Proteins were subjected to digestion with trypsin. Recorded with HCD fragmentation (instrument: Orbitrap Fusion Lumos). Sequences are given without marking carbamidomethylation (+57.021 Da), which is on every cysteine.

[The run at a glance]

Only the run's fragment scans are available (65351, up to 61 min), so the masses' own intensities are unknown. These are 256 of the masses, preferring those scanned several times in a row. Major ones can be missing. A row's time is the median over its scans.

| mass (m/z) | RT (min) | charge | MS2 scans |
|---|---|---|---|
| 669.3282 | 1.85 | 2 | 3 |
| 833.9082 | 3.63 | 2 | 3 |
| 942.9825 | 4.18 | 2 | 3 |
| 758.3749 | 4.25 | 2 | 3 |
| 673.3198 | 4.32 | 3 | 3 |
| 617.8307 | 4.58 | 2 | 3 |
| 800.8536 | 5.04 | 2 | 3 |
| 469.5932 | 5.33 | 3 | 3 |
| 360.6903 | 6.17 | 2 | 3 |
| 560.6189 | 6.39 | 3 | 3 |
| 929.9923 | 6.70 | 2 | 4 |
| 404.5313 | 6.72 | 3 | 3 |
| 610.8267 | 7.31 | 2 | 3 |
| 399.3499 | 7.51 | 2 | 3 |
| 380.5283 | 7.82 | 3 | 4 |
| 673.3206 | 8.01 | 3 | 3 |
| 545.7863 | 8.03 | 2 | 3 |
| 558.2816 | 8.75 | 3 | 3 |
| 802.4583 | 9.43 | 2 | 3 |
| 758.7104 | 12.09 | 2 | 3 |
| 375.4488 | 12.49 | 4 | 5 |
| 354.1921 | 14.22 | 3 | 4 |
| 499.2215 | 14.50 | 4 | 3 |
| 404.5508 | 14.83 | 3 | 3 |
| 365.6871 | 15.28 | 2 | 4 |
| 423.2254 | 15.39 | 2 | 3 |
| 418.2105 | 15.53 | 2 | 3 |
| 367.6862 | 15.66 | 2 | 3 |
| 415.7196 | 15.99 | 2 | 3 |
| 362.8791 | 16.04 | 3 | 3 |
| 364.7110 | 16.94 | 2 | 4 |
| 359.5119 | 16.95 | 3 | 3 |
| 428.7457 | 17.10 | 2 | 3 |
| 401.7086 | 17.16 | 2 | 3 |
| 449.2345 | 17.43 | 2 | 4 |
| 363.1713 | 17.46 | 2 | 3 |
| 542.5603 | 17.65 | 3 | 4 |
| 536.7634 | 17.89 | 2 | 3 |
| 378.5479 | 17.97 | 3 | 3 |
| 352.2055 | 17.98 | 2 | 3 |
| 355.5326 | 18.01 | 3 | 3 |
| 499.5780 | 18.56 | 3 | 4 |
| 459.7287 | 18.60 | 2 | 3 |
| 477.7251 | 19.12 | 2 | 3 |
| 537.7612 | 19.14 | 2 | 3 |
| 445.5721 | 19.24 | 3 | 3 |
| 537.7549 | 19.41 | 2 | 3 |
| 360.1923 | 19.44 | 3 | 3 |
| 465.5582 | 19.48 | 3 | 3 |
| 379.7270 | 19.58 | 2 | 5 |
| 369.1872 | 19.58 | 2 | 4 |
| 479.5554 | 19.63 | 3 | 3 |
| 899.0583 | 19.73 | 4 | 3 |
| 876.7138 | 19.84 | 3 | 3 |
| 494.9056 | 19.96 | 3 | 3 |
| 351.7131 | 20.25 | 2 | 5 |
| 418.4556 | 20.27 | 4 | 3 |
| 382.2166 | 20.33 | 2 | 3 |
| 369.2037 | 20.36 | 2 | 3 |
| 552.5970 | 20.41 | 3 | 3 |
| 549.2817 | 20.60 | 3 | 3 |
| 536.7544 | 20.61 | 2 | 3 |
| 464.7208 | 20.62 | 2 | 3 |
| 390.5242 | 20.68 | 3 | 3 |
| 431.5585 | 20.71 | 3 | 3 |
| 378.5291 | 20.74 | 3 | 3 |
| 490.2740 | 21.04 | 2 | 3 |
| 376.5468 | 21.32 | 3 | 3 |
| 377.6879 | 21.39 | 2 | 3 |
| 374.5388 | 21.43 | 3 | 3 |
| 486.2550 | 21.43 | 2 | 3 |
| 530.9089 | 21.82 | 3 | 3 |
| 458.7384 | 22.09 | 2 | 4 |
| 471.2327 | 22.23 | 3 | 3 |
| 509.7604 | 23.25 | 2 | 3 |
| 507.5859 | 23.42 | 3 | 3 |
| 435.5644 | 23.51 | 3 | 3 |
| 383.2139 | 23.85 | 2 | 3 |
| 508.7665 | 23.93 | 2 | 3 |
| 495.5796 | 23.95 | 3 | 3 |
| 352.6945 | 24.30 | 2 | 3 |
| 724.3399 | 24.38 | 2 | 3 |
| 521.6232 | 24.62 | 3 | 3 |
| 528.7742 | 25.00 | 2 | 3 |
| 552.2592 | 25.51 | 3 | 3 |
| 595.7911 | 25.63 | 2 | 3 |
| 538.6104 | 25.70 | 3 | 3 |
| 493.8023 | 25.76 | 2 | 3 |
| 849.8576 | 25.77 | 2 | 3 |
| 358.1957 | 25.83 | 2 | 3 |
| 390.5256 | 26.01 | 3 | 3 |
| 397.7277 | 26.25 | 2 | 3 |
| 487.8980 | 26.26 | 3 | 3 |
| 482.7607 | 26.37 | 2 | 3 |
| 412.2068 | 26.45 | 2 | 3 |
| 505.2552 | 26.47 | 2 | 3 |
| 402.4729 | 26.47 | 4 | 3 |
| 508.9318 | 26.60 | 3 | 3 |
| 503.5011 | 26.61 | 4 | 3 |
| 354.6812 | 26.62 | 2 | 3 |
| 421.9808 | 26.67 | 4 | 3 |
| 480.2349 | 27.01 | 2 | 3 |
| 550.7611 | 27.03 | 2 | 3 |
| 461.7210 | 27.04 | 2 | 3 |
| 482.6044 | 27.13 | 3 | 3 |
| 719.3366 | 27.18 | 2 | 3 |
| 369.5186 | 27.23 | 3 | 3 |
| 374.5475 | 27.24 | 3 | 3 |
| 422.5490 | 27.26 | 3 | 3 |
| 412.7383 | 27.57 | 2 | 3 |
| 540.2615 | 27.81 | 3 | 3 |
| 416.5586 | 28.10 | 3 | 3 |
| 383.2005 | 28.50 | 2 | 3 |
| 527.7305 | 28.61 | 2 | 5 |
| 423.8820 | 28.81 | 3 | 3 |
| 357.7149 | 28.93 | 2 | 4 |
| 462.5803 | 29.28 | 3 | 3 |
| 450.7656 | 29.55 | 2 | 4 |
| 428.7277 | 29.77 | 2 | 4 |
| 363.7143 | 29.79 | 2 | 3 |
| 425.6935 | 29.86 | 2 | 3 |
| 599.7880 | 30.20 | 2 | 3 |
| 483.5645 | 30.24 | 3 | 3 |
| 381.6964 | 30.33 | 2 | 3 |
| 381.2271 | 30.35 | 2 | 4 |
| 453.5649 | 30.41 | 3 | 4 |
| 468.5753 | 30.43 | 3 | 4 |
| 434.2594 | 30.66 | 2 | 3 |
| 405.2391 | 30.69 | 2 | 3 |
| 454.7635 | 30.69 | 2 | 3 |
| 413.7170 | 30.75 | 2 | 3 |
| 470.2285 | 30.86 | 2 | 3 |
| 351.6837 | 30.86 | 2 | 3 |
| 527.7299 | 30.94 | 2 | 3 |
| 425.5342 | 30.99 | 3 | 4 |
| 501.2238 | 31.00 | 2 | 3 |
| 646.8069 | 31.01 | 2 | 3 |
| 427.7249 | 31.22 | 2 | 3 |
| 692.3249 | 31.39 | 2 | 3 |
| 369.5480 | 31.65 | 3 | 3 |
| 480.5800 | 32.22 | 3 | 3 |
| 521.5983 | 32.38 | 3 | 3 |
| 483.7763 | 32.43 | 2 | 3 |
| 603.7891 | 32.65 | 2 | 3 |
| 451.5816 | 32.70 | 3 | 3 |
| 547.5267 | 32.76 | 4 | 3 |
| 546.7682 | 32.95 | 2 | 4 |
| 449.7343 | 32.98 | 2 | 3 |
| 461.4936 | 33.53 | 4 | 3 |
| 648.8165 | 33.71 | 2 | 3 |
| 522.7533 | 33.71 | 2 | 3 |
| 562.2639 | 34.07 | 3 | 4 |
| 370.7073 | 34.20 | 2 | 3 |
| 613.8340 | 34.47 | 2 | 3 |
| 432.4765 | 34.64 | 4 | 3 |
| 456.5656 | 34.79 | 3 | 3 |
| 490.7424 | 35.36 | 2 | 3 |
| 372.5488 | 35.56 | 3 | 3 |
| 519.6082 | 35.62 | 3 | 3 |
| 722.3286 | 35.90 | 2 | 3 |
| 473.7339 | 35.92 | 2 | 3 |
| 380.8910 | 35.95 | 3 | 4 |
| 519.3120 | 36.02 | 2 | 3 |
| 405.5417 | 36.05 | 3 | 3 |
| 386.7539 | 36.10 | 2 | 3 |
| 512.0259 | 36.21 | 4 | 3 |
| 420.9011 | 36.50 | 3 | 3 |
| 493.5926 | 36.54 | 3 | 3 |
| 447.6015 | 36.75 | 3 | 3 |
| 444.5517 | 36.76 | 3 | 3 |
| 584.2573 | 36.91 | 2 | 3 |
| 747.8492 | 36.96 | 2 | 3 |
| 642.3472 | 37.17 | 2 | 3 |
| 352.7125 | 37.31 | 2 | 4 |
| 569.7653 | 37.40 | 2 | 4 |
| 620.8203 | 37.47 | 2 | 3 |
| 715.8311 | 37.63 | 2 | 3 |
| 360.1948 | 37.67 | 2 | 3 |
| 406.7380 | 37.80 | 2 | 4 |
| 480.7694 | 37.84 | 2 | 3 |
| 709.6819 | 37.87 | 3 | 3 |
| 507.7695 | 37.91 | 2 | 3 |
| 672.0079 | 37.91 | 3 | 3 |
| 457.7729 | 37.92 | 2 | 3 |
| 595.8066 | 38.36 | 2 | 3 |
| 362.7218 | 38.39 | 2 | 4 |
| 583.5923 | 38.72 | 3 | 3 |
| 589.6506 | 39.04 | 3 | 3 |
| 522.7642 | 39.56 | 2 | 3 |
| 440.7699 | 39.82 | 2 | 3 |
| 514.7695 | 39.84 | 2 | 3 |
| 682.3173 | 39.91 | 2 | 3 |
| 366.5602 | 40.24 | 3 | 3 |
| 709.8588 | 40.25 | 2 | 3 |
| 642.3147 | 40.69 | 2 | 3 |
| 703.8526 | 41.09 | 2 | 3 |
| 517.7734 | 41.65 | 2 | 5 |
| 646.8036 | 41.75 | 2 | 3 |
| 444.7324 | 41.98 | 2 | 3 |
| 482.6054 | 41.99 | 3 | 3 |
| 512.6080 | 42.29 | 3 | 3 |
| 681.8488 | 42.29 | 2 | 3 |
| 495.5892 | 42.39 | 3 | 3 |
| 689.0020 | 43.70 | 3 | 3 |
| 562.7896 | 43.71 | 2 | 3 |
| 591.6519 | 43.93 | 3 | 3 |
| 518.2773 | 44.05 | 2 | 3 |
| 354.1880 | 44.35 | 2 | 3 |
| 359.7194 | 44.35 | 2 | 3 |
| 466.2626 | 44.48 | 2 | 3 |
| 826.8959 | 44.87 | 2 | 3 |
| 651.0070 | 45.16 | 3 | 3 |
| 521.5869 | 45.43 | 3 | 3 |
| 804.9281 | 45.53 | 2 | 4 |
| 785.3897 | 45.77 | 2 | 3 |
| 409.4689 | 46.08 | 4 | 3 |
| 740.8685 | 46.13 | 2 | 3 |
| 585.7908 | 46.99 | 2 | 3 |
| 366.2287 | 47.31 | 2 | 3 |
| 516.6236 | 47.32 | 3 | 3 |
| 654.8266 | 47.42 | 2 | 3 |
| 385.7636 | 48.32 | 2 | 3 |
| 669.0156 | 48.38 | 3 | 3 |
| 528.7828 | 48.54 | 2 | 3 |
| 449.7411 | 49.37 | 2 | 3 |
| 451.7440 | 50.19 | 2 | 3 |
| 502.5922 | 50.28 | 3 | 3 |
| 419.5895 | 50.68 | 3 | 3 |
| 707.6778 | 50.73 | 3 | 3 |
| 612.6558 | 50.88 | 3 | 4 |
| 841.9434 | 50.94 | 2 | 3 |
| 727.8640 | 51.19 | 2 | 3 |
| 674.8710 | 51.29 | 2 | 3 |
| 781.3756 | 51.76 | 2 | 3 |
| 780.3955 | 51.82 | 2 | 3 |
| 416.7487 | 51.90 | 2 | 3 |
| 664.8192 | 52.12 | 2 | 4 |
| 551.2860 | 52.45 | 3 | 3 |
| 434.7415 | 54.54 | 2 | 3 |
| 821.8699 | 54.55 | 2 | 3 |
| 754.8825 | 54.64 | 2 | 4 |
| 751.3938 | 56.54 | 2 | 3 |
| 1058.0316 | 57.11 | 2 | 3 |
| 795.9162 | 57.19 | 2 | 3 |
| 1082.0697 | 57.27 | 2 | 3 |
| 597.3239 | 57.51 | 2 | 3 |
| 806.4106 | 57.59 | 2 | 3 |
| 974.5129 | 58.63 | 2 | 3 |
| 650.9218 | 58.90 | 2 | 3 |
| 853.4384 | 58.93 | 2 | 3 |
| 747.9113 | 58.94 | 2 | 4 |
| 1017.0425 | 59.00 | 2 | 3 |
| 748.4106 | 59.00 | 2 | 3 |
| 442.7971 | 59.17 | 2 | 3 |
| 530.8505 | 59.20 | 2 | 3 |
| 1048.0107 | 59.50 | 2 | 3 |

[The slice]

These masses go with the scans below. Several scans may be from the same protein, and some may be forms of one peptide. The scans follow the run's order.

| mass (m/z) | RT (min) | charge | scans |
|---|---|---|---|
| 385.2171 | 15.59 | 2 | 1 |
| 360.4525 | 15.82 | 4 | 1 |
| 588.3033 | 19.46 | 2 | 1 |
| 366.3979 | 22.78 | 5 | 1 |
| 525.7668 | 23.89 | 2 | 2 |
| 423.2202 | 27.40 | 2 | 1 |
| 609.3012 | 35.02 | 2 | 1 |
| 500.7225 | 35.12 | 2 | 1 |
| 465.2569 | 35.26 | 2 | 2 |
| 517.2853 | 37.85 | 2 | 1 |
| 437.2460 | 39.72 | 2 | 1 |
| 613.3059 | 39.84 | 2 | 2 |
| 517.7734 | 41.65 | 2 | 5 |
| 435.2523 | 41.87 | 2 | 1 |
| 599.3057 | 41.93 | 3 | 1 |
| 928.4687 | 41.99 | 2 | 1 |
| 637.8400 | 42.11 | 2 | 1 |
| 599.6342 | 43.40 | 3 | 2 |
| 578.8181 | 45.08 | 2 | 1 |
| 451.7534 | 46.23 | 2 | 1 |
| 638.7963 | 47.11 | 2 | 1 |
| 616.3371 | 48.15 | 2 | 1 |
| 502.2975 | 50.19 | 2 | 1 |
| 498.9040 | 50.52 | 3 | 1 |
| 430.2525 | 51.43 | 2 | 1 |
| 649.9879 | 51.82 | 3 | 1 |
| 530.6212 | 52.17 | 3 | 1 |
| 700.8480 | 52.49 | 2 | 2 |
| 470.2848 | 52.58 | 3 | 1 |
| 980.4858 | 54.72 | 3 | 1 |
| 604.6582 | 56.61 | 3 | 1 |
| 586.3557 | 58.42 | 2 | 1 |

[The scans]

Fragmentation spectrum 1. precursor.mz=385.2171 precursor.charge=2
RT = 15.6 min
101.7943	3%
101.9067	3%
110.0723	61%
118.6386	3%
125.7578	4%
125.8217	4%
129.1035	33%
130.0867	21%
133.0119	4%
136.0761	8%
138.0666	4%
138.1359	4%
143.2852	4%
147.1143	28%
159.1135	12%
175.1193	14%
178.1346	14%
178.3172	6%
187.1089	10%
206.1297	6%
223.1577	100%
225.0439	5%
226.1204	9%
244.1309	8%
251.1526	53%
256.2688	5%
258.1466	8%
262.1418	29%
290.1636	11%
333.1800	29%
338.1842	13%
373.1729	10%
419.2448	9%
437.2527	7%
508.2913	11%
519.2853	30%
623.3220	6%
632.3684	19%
Candidate peptides: {"HISVADK": 0.99}
Fragment matches: 110.07 (imm. H), 129.10 (y1-H2O), 130.09 (y1-NH3), 147.11 (y1), 159.11 (int. SV-CO), 187.11 (int. SV), 223.16 (a2), 244.13 (y2-H2O), 251.15 (b2), 258.15 (int. SVA), 262.14 (y2), 333.18 (y3), 338.18 (b3), 373.17 (int. SVAD), 419.24 (b4-H2O), 437.25 (b4), 508.29 (b5), 519.29 (y5), 623.32 (b6), 632.37 (y6)

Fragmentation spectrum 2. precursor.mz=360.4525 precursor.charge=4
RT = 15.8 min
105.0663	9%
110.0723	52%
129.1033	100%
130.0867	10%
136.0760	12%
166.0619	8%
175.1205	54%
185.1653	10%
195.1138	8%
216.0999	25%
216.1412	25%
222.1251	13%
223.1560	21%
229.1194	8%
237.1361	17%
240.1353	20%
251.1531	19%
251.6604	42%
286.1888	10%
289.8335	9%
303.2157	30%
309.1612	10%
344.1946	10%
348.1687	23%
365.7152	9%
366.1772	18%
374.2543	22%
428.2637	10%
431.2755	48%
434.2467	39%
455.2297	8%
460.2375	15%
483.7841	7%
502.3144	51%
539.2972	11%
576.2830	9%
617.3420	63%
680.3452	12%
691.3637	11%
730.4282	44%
Candidate peptides: {"EKSQVHLDAGAKR": 0.99}
Fragment matches: 110.07 (imm. H), 175.12 (y1), 216.10 (int. SQ), 216.14 (y4++), 223.16 (int. HL-CO), 229.12 (int. LD), 237.14 (int. VH), 240.14 (b2-H2O), 251.15 (int. HL), 251.66 (y5++), 286.19 (y2-NH3), 289.83 (y8+++), 303.22 (y2), 344.19 (int. KSQ), 365.72 (y7++), 366.18 (int. HLD), 374.25 (y3), 431.28 (y4), 434.25 (y8++), 455.23 (b4-H2O), 460.24 (b8-H2O++), 483.78 (y9++), 502.31 (y5), 539.30 (y10-NH3++), 617.34 (y6), 691.36 (b6-H2O), 730.43 (y7)

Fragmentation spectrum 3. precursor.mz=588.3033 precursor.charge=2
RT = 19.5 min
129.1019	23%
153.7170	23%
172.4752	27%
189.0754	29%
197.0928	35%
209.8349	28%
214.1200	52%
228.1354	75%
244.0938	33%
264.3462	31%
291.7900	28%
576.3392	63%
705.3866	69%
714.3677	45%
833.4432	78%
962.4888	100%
Candidate peptides: {"VNEQESQTLK": 0.90}
Fragment matches: 129.10 (y1-H2O), 197.09 (b2-NH3), 214.12 (b2), 244.09 (int. NE), 576.34 (y5), 705.39 (y6), 833.44 (y7), 962.49 (y8)

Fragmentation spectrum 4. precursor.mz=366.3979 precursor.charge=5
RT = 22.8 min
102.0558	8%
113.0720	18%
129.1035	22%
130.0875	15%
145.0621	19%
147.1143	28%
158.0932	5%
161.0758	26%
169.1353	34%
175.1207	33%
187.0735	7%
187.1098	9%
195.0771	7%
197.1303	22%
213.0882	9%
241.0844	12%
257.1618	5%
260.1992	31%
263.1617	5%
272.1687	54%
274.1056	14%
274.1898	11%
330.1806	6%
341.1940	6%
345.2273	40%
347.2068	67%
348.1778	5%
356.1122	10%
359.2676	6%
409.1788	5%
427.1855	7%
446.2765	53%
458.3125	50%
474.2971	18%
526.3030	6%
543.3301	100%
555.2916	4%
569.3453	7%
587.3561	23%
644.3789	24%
Candidate peptides: {"SKEHVNIGTIGHVDHGK": 0.90}
Fragment matches: 102.06 (imm. E), 129.10 (y1-H2O), 130.09 (y1-NH3), 147.11 (y1), 187.11 (y2-NH3), 341.19 (y3), 348.18 (b6++), 555.29 (y5)

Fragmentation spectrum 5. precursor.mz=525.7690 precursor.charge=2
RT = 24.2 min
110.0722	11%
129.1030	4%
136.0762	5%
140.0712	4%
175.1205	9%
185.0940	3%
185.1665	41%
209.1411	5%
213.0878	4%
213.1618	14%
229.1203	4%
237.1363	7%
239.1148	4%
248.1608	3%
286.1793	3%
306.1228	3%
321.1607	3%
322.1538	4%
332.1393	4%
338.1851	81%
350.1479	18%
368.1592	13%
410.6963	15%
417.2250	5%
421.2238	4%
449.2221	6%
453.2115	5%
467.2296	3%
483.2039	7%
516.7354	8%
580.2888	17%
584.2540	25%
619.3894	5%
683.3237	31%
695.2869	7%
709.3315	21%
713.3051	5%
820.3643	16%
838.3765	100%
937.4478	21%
Candidate peptides: {"IVEEYNQR": 0.99}
Fragment matches: 136.08 (imm. Y), 175.12 (y1), 185.17 (a2), 213.16 (b2), 229.12 (int. VE), 417.23 (y3), 580.29 (y4), 709.33 (y5), 820.36 (y6-H2O), 838.38 (y6), 937.45 (y7)
Probably co-isolated: ETHVMDYR (2+, m/z 525.74): 338.19 (y2), 368.16 (b3), 453.21 (y3), 467.23 (b4), 584.25 (y4), 683.32 (y5)

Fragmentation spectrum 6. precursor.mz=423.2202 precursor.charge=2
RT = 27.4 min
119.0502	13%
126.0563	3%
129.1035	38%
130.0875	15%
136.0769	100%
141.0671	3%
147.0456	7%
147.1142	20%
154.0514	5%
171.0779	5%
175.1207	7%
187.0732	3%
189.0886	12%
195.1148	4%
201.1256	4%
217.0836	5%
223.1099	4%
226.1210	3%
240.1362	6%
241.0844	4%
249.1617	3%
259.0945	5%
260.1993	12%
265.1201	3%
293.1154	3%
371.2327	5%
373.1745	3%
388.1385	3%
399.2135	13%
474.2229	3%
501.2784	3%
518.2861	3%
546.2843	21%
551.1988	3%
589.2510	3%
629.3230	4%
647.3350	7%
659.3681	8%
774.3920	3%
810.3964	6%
Candidate peptides: {"ADLFSHR": 0.90}
Fragment matches: 175.12 (y1), 187.07 (b2), 399.21 (y3), 546.28 (y4), 659.37 (y5), 774.39 (y6)

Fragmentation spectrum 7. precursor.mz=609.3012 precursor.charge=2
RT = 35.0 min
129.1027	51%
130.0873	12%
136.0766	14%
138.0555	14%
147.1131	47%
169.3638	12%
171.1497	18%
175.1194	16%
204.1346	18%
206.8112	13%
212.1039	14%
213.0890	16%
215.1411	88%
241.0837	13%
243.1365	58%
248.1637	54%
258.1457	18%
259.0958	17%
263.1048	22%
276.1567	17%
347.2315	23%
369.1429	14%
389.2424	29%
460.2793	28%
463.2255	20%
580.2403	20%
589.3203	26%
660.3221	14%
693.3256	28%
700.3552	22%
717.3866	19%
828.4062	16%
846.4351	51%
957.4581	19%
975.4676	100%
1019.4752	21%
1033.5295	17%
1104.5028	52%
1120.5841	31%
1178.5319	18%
Candidate peptides: {"LEEEQEALEK": 0.99}
Fragment matches: 129.10 (y1-H2O), 130.09 (y1-NH3), 147.11 (y1), 215.14 (a2), 241.08 (int. EE-H2O), 243.14 (b2), 258.15 (y2-H2O), 259.10 (int. EE), 276.16 (y2), 389.24 (y3), 460.28 (y4), 589.32 (y5), 700.36 (y6-NH3), 717.39 (y6), 828.41 (y7-H2O), 846.44 (y7), 957.46 (y8-H2O), 975.47 (y8), 1104.50 (y9)

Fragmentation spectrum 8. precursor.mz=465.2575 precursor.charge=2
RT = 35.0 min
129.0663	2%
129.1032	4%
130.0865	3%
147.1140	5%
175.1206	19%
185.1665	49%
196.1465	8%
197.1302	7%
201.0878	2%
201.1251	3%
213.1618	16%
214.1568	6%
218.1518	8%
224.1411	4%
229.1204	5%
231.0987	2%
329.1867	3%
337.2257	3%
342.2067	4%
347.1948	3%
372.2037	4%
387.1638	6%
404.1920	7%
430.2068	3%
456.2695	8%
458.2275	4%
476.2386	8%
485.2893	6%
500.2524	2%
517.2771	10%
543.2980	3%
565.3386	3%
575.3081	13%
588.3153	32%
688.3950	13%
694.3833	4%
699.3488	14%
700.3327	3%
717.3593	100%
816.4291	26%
Candidate peptides: {"IVEALNDR": 0.90}
Fragment matches: 175.12 (y1), 185.17 (a2), 201.09 (int. EA), 201.13 (int. VE-CO), 213.16 (b2), 229.12 (int. VE), 342.21 (b3), 387.16 (y3-NH3), 404.19 (y3), 500.25 (y4-NH3), 517.28 (y4), 588.32 (y5), 699.35 (y6-H2O), 700.33 (y6-NH3), 717.36 (y6), 816.43 (y7)

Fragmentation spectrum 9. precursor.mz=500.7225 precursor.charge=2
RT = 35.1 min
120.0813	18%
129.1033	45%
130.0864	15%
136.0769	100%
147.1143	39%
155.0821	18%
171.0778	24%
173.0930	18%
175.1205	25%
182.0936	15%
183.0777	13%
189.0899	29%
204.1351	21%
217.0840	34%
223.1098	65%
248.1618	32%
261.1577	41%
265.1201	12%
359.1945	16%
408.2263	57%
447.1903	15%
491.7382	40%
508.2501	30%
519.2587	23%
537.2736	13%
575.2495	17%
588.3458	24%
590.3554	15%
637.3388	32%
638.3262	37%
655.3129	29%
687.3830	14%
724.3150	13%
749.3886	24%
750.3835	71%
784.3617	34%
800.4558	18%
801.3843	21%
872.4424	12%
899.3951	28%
Candidate peptides: {"TDEFMETK": 0.99}
Fragment matches: 120.08 (imm. F), 129.10 (y1-H2O), 130.09 (y1-NH3), 147.11 (y1), 189.09 (a2), 217.08 (b2), 248.16 (y2), 359.19 (y3-H2O), 508.25 (y4), 655.31 (y5), 784.36 (y6), 899.40 (y7)

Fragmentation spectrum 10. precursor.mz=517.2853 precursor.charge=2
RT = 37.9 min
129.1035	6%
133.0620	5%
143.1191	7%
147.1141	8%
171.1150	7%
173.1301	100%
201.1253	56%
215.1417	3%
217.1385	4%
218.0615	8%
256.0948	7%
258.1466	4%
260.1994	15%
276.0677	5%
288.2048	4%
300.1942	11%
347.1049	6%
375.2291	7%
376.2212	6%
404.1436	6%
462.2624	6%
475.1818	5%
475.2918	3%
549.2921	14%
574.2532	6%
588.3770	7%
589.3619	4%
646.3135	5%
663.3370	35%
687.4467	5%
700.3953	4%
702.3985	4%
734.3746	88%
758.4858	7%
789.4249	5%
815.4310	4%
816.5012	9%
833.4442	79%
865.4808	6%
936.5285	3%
Candidate peptides: {"SLVANSSDLK": 0.99}
Fragment matches: 129.10 (y1-H2O), 143.12 (int. VA-CO), 147.11 (y1), 171.12 (int. VA), 173.13 (a2), 201.13 (b2), 260.20 (y2), 300.19 (b3), 375.23 (y3), 404.14 (int. NSSD), 462.26 (y4), 549.29 (y5), 646.31 (y6-NH3), 663.34 (y6), 734.37 (y7), 815.43 (y8-H2O), 833.44 (y8)

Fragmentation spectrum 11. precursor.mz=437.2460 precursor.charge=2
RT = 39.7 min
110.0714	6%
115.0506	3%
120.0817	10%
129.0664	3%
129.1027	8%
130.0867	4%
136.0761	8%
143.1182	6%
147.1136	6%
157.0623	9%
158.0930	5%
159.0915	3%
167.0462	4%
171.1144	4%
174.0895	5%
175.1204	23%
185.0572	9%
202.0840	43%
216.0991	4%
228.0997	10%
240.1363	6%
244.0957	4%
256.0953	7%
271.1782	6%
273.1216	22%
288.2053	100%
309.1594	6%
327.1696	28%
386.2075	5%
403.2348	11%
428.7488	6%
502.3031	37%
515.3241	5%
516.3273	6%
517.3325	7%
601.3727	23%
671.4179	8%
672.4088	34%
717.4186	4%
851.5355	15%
Candidate peptides: {"SNAVVDLR": 0.99}
Fragment matches: 143.12 (int. AV-CO), 158.09 (y1-NH3), 171.11 (int. AV), 174.09 (a2), 175.12 (y1), 185.06 (b2-NH3), 202.08 (b2), 256.10 (b3-NH3), 271.18 (y2-NH3), 273.12 (b3), 288.21 (y2), 386.21 (y3-NH3), 403.23 (y3), 502.30 (y4), 601.37 (y5), 672.41 (y6)

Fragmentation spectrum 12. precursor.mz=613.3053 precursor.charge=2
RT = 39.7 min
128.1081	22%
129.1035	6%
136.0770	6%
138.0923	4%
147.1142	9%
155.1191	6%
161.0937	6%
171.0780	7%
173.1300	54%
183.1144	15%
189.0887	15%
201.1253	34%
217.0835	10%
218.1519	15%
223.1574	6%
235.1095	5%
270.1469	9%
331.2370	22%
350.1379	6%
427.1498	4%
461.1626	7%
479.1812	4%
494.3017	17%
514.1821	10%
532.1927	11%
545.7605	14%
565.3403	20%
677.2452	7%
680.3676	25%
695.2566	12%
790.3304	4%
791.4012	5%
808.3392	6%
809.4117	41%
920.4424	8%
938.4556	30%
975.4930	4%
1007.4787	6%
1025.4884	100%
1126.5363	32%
Candidate peptides: {"VTSEEDAYLAK": 0.99}
Fragment matches: 129.10 (y1-H2O), 136.08 (imm. Y), 147.11 (y1), 161.09 (int. TS-CO), 171.08 (int. TS-H2O), 173.13 (a2), 183.11 (b2-H2O), 189.09 (int. TS), 201.13 (b2), 217.08 (int. SE), 218.15 (y2), 235.11 (int. AY), 270.15 (b3-H2O), 331.24 (y3), 350.14 (int. DAY), 479.18 (int. EDAY), 494.30 (y4), 565.34 (y5), 680.37 (y6), 791.40 (y7-H2O), 809.41 (y7), 920.44 (y8-H2O), 938.46 (y8), 1007.48 (y9-H2O), 1025.49 (y9), 1126.54 (y10)

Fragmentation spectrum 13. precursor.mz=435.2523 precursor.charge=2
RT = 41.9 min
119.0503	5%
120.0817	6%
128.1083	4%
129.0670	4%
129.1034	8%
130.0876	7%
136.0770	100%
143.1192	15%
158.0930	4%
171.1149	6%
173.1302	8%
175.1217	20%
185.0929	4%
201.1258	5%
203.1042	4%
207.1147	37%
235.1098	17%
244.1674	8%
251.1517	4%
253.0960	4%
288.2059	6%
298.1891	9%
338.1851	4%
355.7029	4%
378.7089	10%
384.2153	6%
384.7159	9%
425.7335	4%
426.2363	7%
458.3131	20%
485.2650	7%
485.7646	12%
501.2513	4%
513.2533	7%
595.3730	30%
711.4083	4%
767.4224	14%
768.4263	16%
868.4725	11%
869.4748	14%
Candidate peptides: {"IHDFLPK": 0.90}
Fragment matches: 120.08 (imm. F), 129.10 (y1-H2O), 130.09 (y1-NH3), 244.17 (y2), 251.15 (b2), 338.19 (a3), 378.71 (y6++), 426.24 (precursor-H2O++), 513.25 (b4)

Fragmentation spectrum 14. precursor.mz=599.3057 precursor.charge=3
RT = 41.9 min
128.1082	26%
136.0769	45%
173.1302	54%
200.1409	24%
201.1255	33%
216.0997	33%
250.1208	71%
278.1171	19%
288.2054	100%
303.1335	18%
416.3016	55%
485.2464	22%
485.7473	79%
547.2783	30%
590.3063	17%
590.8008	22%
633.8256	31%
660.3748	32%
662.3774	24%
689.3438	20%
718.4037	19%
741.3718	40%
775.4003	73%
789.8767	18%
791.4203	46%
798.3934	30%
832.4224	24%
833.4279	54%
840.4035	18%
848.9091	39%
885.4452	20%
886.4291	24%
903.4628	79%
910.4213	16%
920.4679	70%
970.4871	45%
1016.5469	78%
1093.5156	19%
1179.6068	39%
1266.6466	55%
Candidate peptides: {"VTNSQSYLQDEDLRK": 0.99}
Fragment matches: 136.08 (imm. Y), 173.13 (a2), 200.14 (y3-NH3++), 201.13 (b2), 216.10 (int. TN), 303.13 (int. TNS), 416.30 (y3), 590.31 (y9++), 633.83 (y10++), 660.37 (y5), 689.34 (y11-NH3++), 741.37 (y12++), 775.40 (y6), 789.88 (y13-NH3++), 798.39 (y13++), 840.40 (y14-NH3++), 848.91 (y14++), 885.45 (y7-H2O), 886.43 (y7-NH3), 903.46 (y7), 1016.55 (y8), 1179.61 (y9), 1266.65 (y10)

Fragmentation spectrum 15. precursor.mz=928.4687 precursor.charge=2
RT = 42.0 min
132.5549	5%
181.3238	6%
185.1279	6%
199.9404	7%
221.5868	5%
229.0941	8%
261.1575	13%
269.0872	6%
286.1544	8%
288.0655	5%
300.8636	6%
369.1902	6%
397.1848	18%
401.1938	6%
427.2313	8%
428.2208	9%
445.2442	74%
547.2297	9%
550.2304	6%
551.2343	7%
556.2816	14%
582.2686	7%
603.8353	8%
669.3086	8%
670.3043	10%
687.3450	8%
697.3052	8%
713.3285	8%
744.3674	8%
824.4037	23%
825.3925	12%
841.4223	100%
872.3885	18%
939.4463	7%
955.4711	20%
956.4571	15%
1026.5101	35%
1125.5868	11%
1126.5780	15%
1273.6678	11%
Candidate peptides: {"IAGNNNFVANPGNQPSNK": 0.99}
Fragment matches: 185.13 (b2), 229.09 (int. NN), 261.16 (y2), 397.18 (int. PGNQ), 427.23 (y4-H2O), 428.22 (y4-NH3), 445.24 (y4), 556.28 (y5-NH3), 687.35 (y6), 713.33 (b7-H2O), 744.37 (y7), 824.40 (y8-NH3), 841.42 (y8), 955.47 (y9), 1026.51 (y10), 1125.59 (y11)

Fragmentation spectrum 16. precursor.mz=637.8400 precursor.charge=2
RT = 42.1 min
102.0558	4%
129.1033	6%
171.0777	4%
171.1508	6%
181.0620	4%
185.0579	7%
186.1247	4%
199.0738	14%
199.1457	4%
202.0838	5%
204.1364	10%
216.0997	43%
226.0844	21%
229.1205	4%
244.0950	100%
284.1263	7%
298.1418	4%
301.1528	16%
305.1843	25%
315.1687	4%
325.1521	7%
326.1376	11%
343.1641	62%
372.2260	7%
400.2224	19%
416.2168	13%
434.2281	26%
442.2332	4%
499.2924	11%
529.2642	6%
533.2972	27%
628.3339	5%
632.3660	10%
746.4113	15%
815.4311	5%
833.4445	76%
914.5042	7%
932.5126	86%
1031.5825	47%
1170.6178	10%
Candidate peptides: {"NEVVSNVVETGK": 0.99}
Fragment matches: 102.06 (imm. E), 129.10 (y1-H2O), 171.15 (int. VV-CO), 186.12 (y2-H2O), 199.15 (int. VV), 202.08 (int. SN), 204.14 (y2), 216.10 (a2), 226.08 (b2-H2O), 229.12 (int. EV), 244.10 (b2), 301.15 (int. VSN), 305.18 (y3), 315.17 (a3), 325.15 (b3-H2O), 326.14 (b3-NH3), 343.16 (b3), 400.22 (int. VVSN), 416.22 (y4-H2O), 434.23 (y4), 442.23 (b4), 529.26 (b5), 533.30 (y5), 632.37 (y6), 746.41 (y7), 815.43 (y8-H2O), 833.44 (y8), 914.50 (y9-H2O), 932.51 (y9), 1031.58 (y10)

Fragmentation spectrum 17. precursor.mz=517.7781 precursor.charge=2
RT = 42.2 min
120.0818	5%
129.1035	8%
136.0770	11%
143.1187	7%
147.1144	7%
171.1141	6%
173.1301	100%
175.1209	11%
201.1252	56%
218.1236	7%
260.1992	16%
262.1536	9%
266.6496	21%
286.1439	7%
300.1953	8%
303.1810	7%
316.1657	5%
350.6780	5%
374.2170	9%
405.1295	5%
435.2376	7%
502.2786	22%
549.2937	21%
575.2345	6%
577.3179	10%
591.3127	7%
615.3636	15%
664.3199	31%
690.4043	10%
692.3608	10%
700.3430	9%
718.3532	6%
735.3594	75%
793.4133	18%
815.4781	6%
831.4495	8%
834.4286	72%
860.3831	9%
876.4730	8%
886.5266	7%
Against scan 10, the neutral mass is about 0.99 Da heavier. Recurring here: that scan's b2, b3, y1, y2 and y5. Moved by the same mass: scan 10's y6 to 664.32, y7 to 735.36, y8 to 834.43.
Candidate peptides: {"SLVAN(+0.98)SSDLK": 0.99}
Fragment matches: 129.10 (y1-H2O), 143.12 (int. VA-CO), 147.11 (y1), 171.11 (int. VA), 173.13 (a2), 201.13 (b2), 260.20 (y2), 286.14 (int. VAN(+0.98)), 300.20 (b3), 405.13 (int. N(+0.98)SSD), 549.29 (y5), 664.32 (y6), 735.36 (y7), 834.43 (y8)

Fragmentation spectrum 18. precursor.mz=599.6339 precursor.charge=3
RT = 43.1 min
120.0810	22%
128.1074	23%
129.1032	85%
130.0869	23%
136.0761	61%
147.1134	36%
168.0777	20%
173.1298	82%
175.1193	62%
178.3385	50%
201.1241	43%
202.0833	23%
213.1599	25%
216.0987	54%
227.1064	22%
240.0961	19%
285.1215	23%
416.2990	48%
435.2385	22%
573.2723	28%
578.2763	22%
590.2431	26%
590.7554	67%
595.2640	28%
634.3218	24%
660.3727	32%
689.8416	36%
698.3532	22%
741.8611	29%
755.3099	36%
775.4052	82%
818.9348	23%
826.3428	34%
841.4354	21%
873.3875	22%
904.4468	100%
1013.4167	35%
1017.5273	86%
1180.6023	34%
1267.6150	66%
Relative to scan 14, this peptide measures about 0.98 Da heavier. Shared peaks include that scan's b2, y3, y5 and y6. Shifted by that mass, divided by the ion's charge: that scan's y7 to 904.45, y8 to 1017.53, y9 to 1180.60, y10 to 1267.62, y10++ to 634.32.
Candidate peptides: {"VTNSQSYLQ(+0.98)DEDLRK": 0.99}
Fragment matches: 129.10 (y1-H2O), 130.09 (y1-NH3), 136.08 (imm. Y), 147.11 (y1), 173.13 (a2), 201.12 (b2), 202.08 (int. NS), 216.10 (int. TN), 416.30 (y3), 634.32 (y10++), 660.37 (y5), 689.84 (y11-NH3++), 698.35 (y11++), 741.86 (y12++), 775.41 (y6), 904.45 (y7), 1017.53 (y8), 1180.60 (y9), 1267.62 (y10)

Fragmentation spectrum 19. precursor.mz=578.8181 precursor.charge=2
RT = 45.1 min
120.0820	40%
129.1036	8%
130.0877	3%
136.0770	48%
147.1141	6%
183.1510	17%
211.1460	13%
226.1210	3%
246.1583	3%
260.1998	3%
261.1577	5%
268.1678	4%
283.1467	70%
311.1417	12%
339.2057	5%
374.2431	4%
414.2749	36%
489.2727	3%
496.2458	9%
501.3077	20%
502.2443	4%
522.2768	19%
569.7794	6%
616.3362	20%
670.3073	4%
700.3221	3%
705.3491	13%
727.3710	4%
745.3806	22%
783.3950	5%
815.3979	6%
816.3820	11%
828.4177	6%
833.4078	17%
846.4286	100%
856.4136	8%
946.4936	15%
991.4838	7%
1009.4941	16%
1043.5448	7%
Candidate peptides: {"LPIQSEDLNK": 0.99}
Fragment matches: 129.10 (y1-H2O), 130.09 (y1-NH3), 147.11 (y1), 183.15 (a2), 211.15 (b2), 261.16 (y2), 339.21 (int. PIQ), 374.24 (y3), 489.27 (y4), 522.28 (y9++), 670.31 (int. PIQSED), 705.35 (y6), 783.40 (b7), 815.40 (y7-H2O), 816.38 (y7-NH3), 833.41 (y7), 946.49 (y8), 1043.54 (y9)
Probably co-isolated: FYTEDSPGLK (2+, m/z 578.78): 260.20 (y2), 311.14 (b2), 414.27 (y4), 501.31 (y5), 616.34 (y6), 745.38 (y7), 846.43 (y8), 1009.49 (y9)

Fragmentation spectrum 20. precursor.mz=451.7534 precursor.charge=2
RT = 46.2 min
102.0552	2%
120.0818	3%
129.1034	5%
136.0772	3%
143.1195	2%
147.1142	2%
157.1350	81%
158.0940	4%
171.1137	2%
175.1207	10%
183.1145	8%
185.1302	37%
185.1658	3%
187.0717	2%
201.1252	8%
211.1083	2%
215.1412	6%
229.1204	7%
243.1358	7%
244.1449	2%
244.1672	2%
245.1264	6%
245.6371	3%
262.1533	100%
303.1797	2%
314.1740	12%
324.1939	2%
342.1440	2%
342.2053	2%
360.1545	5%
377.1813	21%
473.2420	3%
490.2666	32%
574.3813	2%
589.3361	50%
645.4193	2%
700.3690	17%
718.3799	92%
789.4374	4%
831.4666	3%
Candidate peptides: {"ALEVLDSR": 0.99}
Fragment matches: 102.06 (imm. E), 157.14 (a2), 158.09 (y1-NH3), 175.12 (y1), 185.13 (b2), 201.13 (int. EV-CO), 211.11 (int. EV-H2O), 215.14 (int. LE-CO), 229.12 (int. EV), 243.14 (int. LE), 244.14 (y2-H2O), 245.13 (y2-NH3), 245.64 (y4++), 262.15 (y2), 314.17 (b3), 324.19 (int. LEV-H2O), 342.21 (int. LEV), 360.15 (y3-NH3), 377.18 (y3), 473.24 (y4-NH3), 490.27 (y4), 589.34 (y5), 700.37 (y6-H2O), 718.38 (y6), 831.47 (y7)

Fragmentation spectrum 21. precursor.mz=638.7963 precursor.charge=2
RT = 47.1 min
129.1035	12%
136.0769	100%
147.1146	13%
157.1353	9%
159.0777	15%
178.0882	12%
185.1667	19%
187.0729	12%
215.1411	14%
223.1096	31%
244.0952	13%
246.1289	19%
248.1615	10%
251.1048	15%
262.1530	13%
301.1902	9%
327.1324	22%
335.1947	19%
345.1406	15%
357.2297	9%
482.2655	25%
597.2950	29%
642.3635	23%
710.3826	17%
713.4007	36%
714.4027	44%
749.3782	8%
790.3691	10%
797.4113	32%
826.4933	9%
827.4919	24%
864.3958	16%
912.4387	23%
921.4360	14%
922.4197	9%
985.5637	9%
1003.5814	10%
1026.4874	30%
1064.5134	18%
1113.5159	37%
Candidate peptides: {"YSNDSIDFSTK": 0.99}
Fragment matches: 129.10 (y1-H2O), 136.08 (imm. Y), 147.11 (y1), 223.11 (a2), 248.16 (y2), 251.10 (b2), 335.19 (y3), 482.27 (y4), 597.30 (y5), 710.38 (y6), 797.41 (y7), 912.44 (y8), 1026.49 (y9), 1113.52 (y10)

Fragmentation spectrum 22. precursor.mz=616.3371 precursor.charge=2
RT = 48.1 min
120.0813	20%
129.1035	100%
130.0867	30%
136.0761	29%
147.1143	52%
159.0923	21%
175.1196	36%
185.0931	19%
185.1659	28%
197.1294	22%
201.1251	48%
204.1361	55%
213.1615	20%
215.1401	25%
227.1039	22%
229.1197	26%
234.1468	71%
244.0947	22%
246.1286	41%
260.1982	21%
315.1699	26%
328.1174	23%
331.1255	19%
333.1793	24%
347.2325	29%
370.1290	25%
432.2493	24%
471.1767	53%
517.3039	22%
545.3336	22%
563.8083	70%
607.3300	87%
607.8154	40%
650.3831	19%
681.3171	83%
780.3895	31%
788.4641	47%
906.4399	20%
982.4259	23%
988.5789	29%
Candidate peptides: {"ENSLDKLVEGK": 0.99}
Fragment matches: 129.10 (y1-H2O), 130.09 (y1-NH3), 147.11 (y1), 204.14 (y2), 244.09 (b2), 315.17 (y3-H2O), 331.13 (b3), 333.18 (y3), 432.25 (y4), 545.33 (y5), 607.33 (precursor-H2O++), 788.46 (y7), 988.58 (y9)

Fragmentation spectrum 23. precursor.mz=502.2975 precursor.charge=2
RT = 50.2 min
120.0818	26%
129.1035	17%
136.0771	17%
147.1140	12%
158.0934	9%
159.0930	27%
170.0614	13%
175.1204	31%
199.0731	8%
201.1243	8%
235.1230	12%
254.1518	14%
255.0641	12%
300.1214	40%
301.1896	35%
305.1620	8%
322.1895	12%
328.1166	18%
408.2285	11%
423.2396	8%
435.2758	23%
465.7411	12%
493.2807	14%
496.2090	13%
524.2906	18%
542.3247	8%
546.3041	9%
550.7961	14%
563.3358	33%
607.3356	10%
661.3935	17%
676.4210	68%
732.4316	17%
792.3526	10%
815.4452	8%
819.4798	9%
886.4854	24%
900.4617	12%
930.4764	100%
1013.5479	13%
Candidate peptides: {"GTLASLVSQK": 0.90}
Fragment matches: 129.10 (y1-H2O), 147.11 (y1), 254.15 (b3-H2O), 322.19 (y6-H2O++), 493.28 (precursor-H2O++), 661.39 (y6), 732.43 (y7)

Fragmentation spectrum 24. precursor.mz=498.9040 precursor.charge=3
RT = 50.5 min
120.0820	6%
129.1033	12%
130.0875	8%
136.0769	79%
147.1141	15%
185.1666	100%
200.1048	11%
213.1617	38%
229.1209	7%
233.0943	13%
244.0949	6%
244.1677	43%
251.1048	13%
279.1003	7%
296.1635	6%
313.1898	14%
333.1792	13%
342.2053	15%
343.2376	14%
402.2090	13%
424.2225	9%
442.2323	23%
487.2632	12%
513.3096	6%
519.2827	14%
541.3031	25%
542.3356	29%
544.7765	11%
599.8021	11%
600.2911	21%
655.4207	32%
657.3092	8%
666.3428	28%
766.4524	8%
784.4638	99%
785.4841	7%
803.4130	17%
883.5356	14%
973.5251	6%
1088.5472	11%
Candidate peptides: {"YDQDGLHFSVGEK": 0.99}
Fragment matches: 120.08 (imm. F), 129.10 (y1-H2O), 130.09 (y1-NH3), 136.08 (imm. Y), 147.11 (y1), 251.10 (a2), 279.10 (b2), 333.18 (y3), 402.21 (y7++), 487.26 (y9++), 519.28 (y5), 544.78 (y10++), 599.80 (y11-H2O++), 600.29 (y11-NH3++), 657.31 (y12-H2O++), 803.41 (y7), 973.53 (y9), 1088.55 (y10)
Probably co-isolated: LVEIAQVPK (2+, m/z 498.81): 213.16 (b2), 244.17 (y2), 342.21 (b3), 343.24 (y3), 542.34 (y5), 655.42 (y6), 784.46 (y7), 883.54 (y8)

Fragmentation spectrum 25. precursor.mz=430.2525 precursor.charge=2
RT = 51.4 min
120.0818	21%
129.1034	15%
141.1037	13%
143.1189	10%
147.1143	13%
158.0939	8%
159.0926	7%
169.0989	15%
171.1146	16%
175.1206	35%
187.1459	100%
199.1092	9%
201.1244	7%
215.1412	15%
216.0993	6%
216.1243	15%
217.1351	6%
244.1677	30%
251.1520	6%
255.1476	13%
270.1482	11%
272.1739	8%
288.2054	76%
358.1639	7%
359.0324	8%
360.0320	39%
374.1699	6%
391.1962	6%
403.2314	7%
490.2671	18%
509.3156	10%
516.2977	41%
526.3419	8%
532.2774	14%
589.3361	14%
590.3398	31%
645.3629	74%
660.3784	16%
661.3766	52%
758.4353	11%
Candidate peptides: {"TILEDIR": 0.99}
Fragment matches: 158.09 (y1-NH3), 175.12 (y1), 187.15 (a2), 215.14 (b2), 288.21 (y2), 358.16 (int. LED), 403.23 (y3), 532.28 (y4), 645.36 (y5)

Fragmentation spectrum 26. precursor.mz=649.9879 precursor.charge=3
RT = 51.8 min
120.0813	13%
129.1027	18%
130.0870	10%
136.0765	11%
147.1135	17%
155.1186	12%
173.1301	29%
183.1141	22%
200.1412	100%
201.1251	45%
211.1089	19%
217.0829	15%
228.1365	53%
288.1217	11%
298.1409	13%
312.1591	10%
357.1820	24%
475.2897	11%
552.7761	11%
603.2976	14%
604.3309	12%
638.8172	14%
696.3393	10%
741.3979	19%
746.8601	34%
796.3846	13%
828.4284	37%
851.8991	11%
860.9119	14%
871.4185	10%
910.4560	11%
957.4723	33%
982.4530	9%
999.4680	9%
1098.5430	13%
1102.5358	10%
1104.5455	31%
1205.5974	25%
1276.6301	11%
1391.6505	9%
Candidate peptides: {"NLEVTDATFESHESLQK": 0.99}
Fragment matches: 120.08 (imm. F), 129.10 (y1-H2O), 130.09 (y1-NH3), 147.11 (y1), 173.13 (int. VT-CO), 183.11 (int. VT-H2O), 200.14 (a2), 201.13 (int. VT), 211.11 (b2-NH3), 217.08 (int. TD), 228.14 (b2), 288.12 (int. TDA), 357.18 (b3), 475.29 (y4), 552.78 (y9++), 603.30 (y10++), 604.33 (y5), 638.82 (y11++), 696.34 (y12++), 741.40 (y6), 746.86 (y13++), 796.38 (y14++), 828.43 (y7), 851.90 (y15-H2O++), 860.91 (y15++), 957.47 (y8), 1102.54 (b10-H2O), 1104.55 (y9), 1205.60 (y10), 1276.63 (y11), 1391.65 (y12)

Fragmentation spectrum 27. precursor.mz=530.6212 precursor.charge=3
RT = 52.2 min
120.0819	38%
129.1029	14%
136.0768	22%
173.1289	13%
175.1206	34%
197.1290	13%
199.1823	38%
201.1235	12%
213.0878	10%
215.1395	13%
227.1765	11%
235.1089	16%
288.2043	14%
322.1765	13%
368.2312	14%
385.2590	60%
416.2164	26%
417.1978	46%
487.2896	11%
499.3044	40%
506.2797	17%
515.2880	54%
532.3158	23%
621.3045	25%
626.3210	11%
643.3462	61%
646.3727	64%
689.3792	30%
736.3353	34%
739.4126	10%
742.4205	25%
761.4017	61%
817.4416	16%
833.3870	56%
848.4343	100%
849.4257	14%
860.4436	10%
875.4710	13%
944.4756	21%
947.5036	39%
Candidate peptides: {"KASEVQVSDFNPIR": 0.99}
Fragment matches: 120.08 (imm. F), 175.12 (y1), 288.20 (y2), 322.18 (b6++), 368.23 (y3-NH3), 385.26 (y3), 416.22 (b4), 487.29 (a5), 499.30 (y4), 515.29 (b5), 626.32 (b6-NH3), 643.35 (b6), 646.37 (y5), 742.42 (b7), 761.40 (y6), 848.43 (y7), 944.48 (b9), 947.50 (y8)

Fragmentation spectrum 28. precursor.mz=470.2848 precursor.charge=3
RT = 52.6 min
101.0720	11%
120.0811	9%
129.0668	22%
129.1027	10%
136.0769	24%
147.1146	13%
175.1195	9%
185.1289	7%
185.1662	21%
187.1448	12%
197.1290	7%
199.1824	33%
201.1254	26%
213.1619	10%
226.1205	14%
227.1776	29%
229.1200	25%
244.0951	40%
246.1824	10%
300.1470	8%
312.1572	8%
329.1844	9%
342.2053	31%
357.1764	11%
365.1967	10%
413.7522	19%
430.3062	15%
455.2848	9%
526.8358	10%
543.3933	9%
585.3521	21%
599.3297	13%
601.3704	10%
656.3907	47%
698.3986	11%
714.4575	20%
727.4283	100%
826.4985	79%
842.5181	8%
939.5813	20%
Candidate peptides: {"GADLLIVAAGRPQK": 0.99}
Fragment matches: 101.07 (a2), 129.07 (b2), 129.10 (y1-H2O), 147.11 (y1), 185.17 (int. IV-CO), 199.18 (int. LL-CO), 201.13 (int. DL-CO), 213.16 (int. IV), 226.12 (int. PQ), 227.18 (int. LL), 229.12 (int. DL), 244.10 (b3), 329.18 (a4), 342.21 (int. DLL), 357.18 (b4), 413.75 (y8++), 526.84 (y10++), 585.35 (y5), 656.39 (y6), 727.43 (y7), 826.50 (y8), 939.58 (y9)

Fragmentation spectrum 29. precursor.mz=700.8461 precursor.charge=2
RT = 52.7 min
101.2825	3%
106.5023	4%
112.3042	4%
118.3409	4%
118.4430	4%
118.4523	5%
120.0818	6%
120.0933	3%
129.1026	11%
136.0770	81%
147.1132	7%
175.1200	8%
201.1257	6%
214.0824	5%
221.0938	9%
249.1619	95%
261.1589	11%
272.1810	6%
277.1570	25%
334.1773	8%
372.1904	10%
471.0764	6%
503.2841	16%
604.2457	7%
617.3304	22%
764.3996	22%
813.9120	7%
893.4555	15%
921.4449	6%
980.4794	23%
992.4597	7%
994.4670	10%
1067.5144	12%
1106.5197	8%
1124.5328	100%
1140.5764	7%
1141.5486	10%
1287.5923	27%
Candidate peptides: {"IYGSSEFNLENK": 0.99}
Fragment matches: 120.08 (imm. F), 129.10 (y1-H2O), 136.08 (imm. Y), 147.11 (y1), 221.09 (int. YG), 249.16 (a2), 261.16 (y2), 277.16 (b2), 334.18 (b3), 372.19 (y3-H2O), 503.28 (y4), 617.33 (y5), 764.40 (y6), 893.46 (y7), 980.48 (y8), 994.47 (b9-NH3), 1067.51 (y9), 1106.52 (y10-H2O), 1124.53 (y10), 1287.59 (y11)

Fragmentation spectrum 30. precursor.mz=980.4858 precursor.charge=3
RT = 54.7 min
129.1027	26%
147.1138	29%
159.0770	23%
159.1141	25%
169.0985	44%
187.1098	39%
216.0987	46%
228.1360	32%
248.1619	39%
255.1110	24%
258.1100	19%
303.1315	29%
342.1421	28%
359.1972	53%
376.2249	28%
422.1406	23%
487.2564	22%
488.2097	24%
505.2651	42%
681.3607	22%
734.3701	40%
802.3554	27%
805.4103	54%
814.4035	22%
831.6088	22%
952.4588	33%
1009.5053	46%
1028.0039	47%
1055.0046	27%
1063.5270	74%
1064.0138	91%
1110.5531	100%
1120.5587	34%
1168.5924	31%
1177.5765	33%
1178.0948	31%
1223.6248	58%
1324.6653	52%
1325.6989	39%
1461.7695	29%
Candidate peptides: {"VSAGSGQNLASQTYNHTITGFATQEQTK": 0.99}
Fragment matches: 129.10 (y1-H2O), 147.11 (y1), 159.08 (int. SA), 159.11 (a2), 169.10 (b2-H2O), 187.11 (b2), 216.10 (int. SQ), 228.14 (int. NL), 248.16 (y2), 258.11 (int. QE), 303.13 (int. SAGS), 359.20 (y3-NH3), 376.22 (y3), 487.26 (y4-H2O), 505.27 (y4), 734.37 (y6), 805.41 (y7), 814.40 (b9), 952.46 (y8), 1009.51 (y9), 1028.00 (y18++), 1055.00 (y19-NH3++), 1063.53 (y19++), 1110.55 (y10), 1223.62 (y11), 1324.67 (y12), 1461.77 (y13)

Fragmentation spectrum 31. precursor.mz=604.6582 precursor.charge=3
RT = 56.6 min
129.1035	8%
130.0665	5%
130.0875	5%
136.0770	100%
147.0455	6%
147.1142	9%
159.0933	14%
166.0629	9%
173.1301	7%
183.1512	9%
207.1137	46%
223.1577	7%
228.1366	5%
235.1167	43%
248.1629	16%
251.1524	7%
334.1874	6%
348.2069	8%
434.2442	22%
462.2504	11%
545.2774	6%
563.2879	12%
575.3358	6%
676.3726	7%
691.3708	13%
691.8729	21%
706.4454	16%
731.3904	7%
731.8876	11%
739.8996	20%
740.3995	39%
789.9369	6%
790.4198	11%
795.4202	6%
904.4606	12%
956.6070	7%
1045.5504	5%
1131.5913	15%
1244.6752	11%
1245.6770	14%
Candidate peptides: {"YAVPHININNLEWTK": 0.99}
Fragment matches: 129.10 (y1-H2O), 130.09 (y1-NH3), 136.08 (imm. Y), 147.11 (y1), 159.09 (imm. W), 207.11 (a2), 223.16 (int. HI-CO), 228.14 (int. IN), 248.16 (y2), 251.15 (int. HI), 348.21 (int. PHI), 434.24 (y3), 462.25 (int. PHIN), 545.28 (y4-H2O), 563.29 (y4), 575.34 (int. PHINI), 676.37 (y5), 691.37 (y11++), 691.87 (y11++ 13C), 731.39 (y12-NH3++), 731.89 (y12-NH3++ 13C), 739.90 (y12++), 790.42 (y6), 795.42 (b7), 904.46 (y7), 1131.59 (y9), 1244.68 (y10), 1245.68 (y10 13C)

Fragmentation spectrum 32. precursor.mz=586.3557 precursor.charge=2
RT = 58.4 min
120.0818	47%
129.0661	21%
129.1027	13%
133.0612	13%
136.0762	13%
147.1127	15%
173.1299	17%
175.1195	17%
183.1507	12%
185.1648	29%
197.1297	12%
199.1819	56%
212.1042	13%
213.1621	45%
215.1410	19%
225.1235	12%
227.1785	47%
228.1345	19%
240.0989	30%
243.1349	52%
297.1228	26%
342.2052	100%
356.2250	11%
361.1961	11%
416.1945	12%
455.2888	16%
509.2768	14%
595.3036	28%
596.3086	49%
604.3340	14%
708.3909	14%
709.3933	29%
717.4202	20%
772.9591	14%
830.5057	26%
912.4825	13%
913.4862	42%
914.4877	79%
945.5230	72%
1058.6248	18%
Candidate peptides: {"ILDLLENITK": 0.99}
Fragment matches: 129.10 (y1-H2O), 147.11 (y1), 199.18 (a2), 227.18 (b2), 342.21 (b3), 455.29 (b4), 604.33 (y5), 717.42 (y6), 830.51 (y7), 945.52 (y8), 1058.62 (y9)

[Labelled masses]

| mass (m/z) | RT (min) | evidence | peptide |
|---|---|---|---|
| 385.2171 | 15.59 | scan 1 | HISVADK |
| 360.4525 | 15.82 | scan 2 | EKSQVHLDAGAKR |
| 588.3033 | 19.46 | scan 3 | VNEQESQTLK |
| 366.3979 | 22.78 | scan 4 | SKEHVNIGTIGHVDHGK |
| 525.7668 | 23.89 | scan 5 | IVEEYNQR |
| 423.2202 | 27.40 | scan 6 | ADLFSHR |
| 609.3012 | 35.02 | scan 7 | LEEEQEALEK |
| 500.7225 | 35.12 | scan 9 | TDEFMETK |
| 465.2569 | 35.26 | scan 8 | IVEALNDR |
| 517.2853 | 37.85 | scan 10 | SLVANSSDLK |
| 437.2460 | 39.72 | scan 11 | SNAVVDLR |
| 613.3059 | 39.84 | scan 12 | VTSEEDAYLAK |
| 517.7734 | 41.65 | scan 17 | SLVAN(+0.98)SSDLK |
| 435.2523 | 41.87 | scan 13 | IHDFLPK |
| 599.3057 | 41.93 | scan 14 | VTNSQSYLQDEDLRK |
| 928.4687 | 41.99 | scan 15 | IAGNNNFVANPGNQPSNK |
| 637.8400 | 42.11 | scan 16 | NEVVSNVVETGK |
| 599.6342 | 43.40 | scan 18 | VTNSQSYLQ(+0.98)DEDLRK |
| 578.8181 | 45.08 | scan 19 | LPIQSEDLNK |
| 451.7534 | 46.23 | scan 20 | ALEVLDSR |
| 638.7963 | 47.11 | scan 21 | YSNDSIDFSTK |
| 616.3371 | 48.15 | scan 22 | ENSLDKLVEGK |
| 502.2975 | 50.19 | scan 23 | GTLASLVSQK |
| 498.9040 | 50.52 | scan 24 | YDQDGLHFSVGEK |
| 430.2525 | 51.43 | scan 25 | TILEDIR |
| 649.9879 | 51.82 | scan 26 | NLEVTDATFESHESLQK |
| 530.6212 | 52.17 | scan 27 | KASEVQVSDFNPIR |
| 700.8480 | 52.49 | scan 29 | IYGSSEFNLENK |
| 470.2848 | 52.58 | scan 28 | GADLLIVAAGRPQK |
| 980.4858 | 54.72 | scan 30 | VSAGSGQNLASQTYNHTITGFATQEQTK |
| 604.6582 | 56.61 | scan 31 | YAVPHININNLEWTK |
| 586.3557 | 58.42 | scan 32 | ILDLLENITK |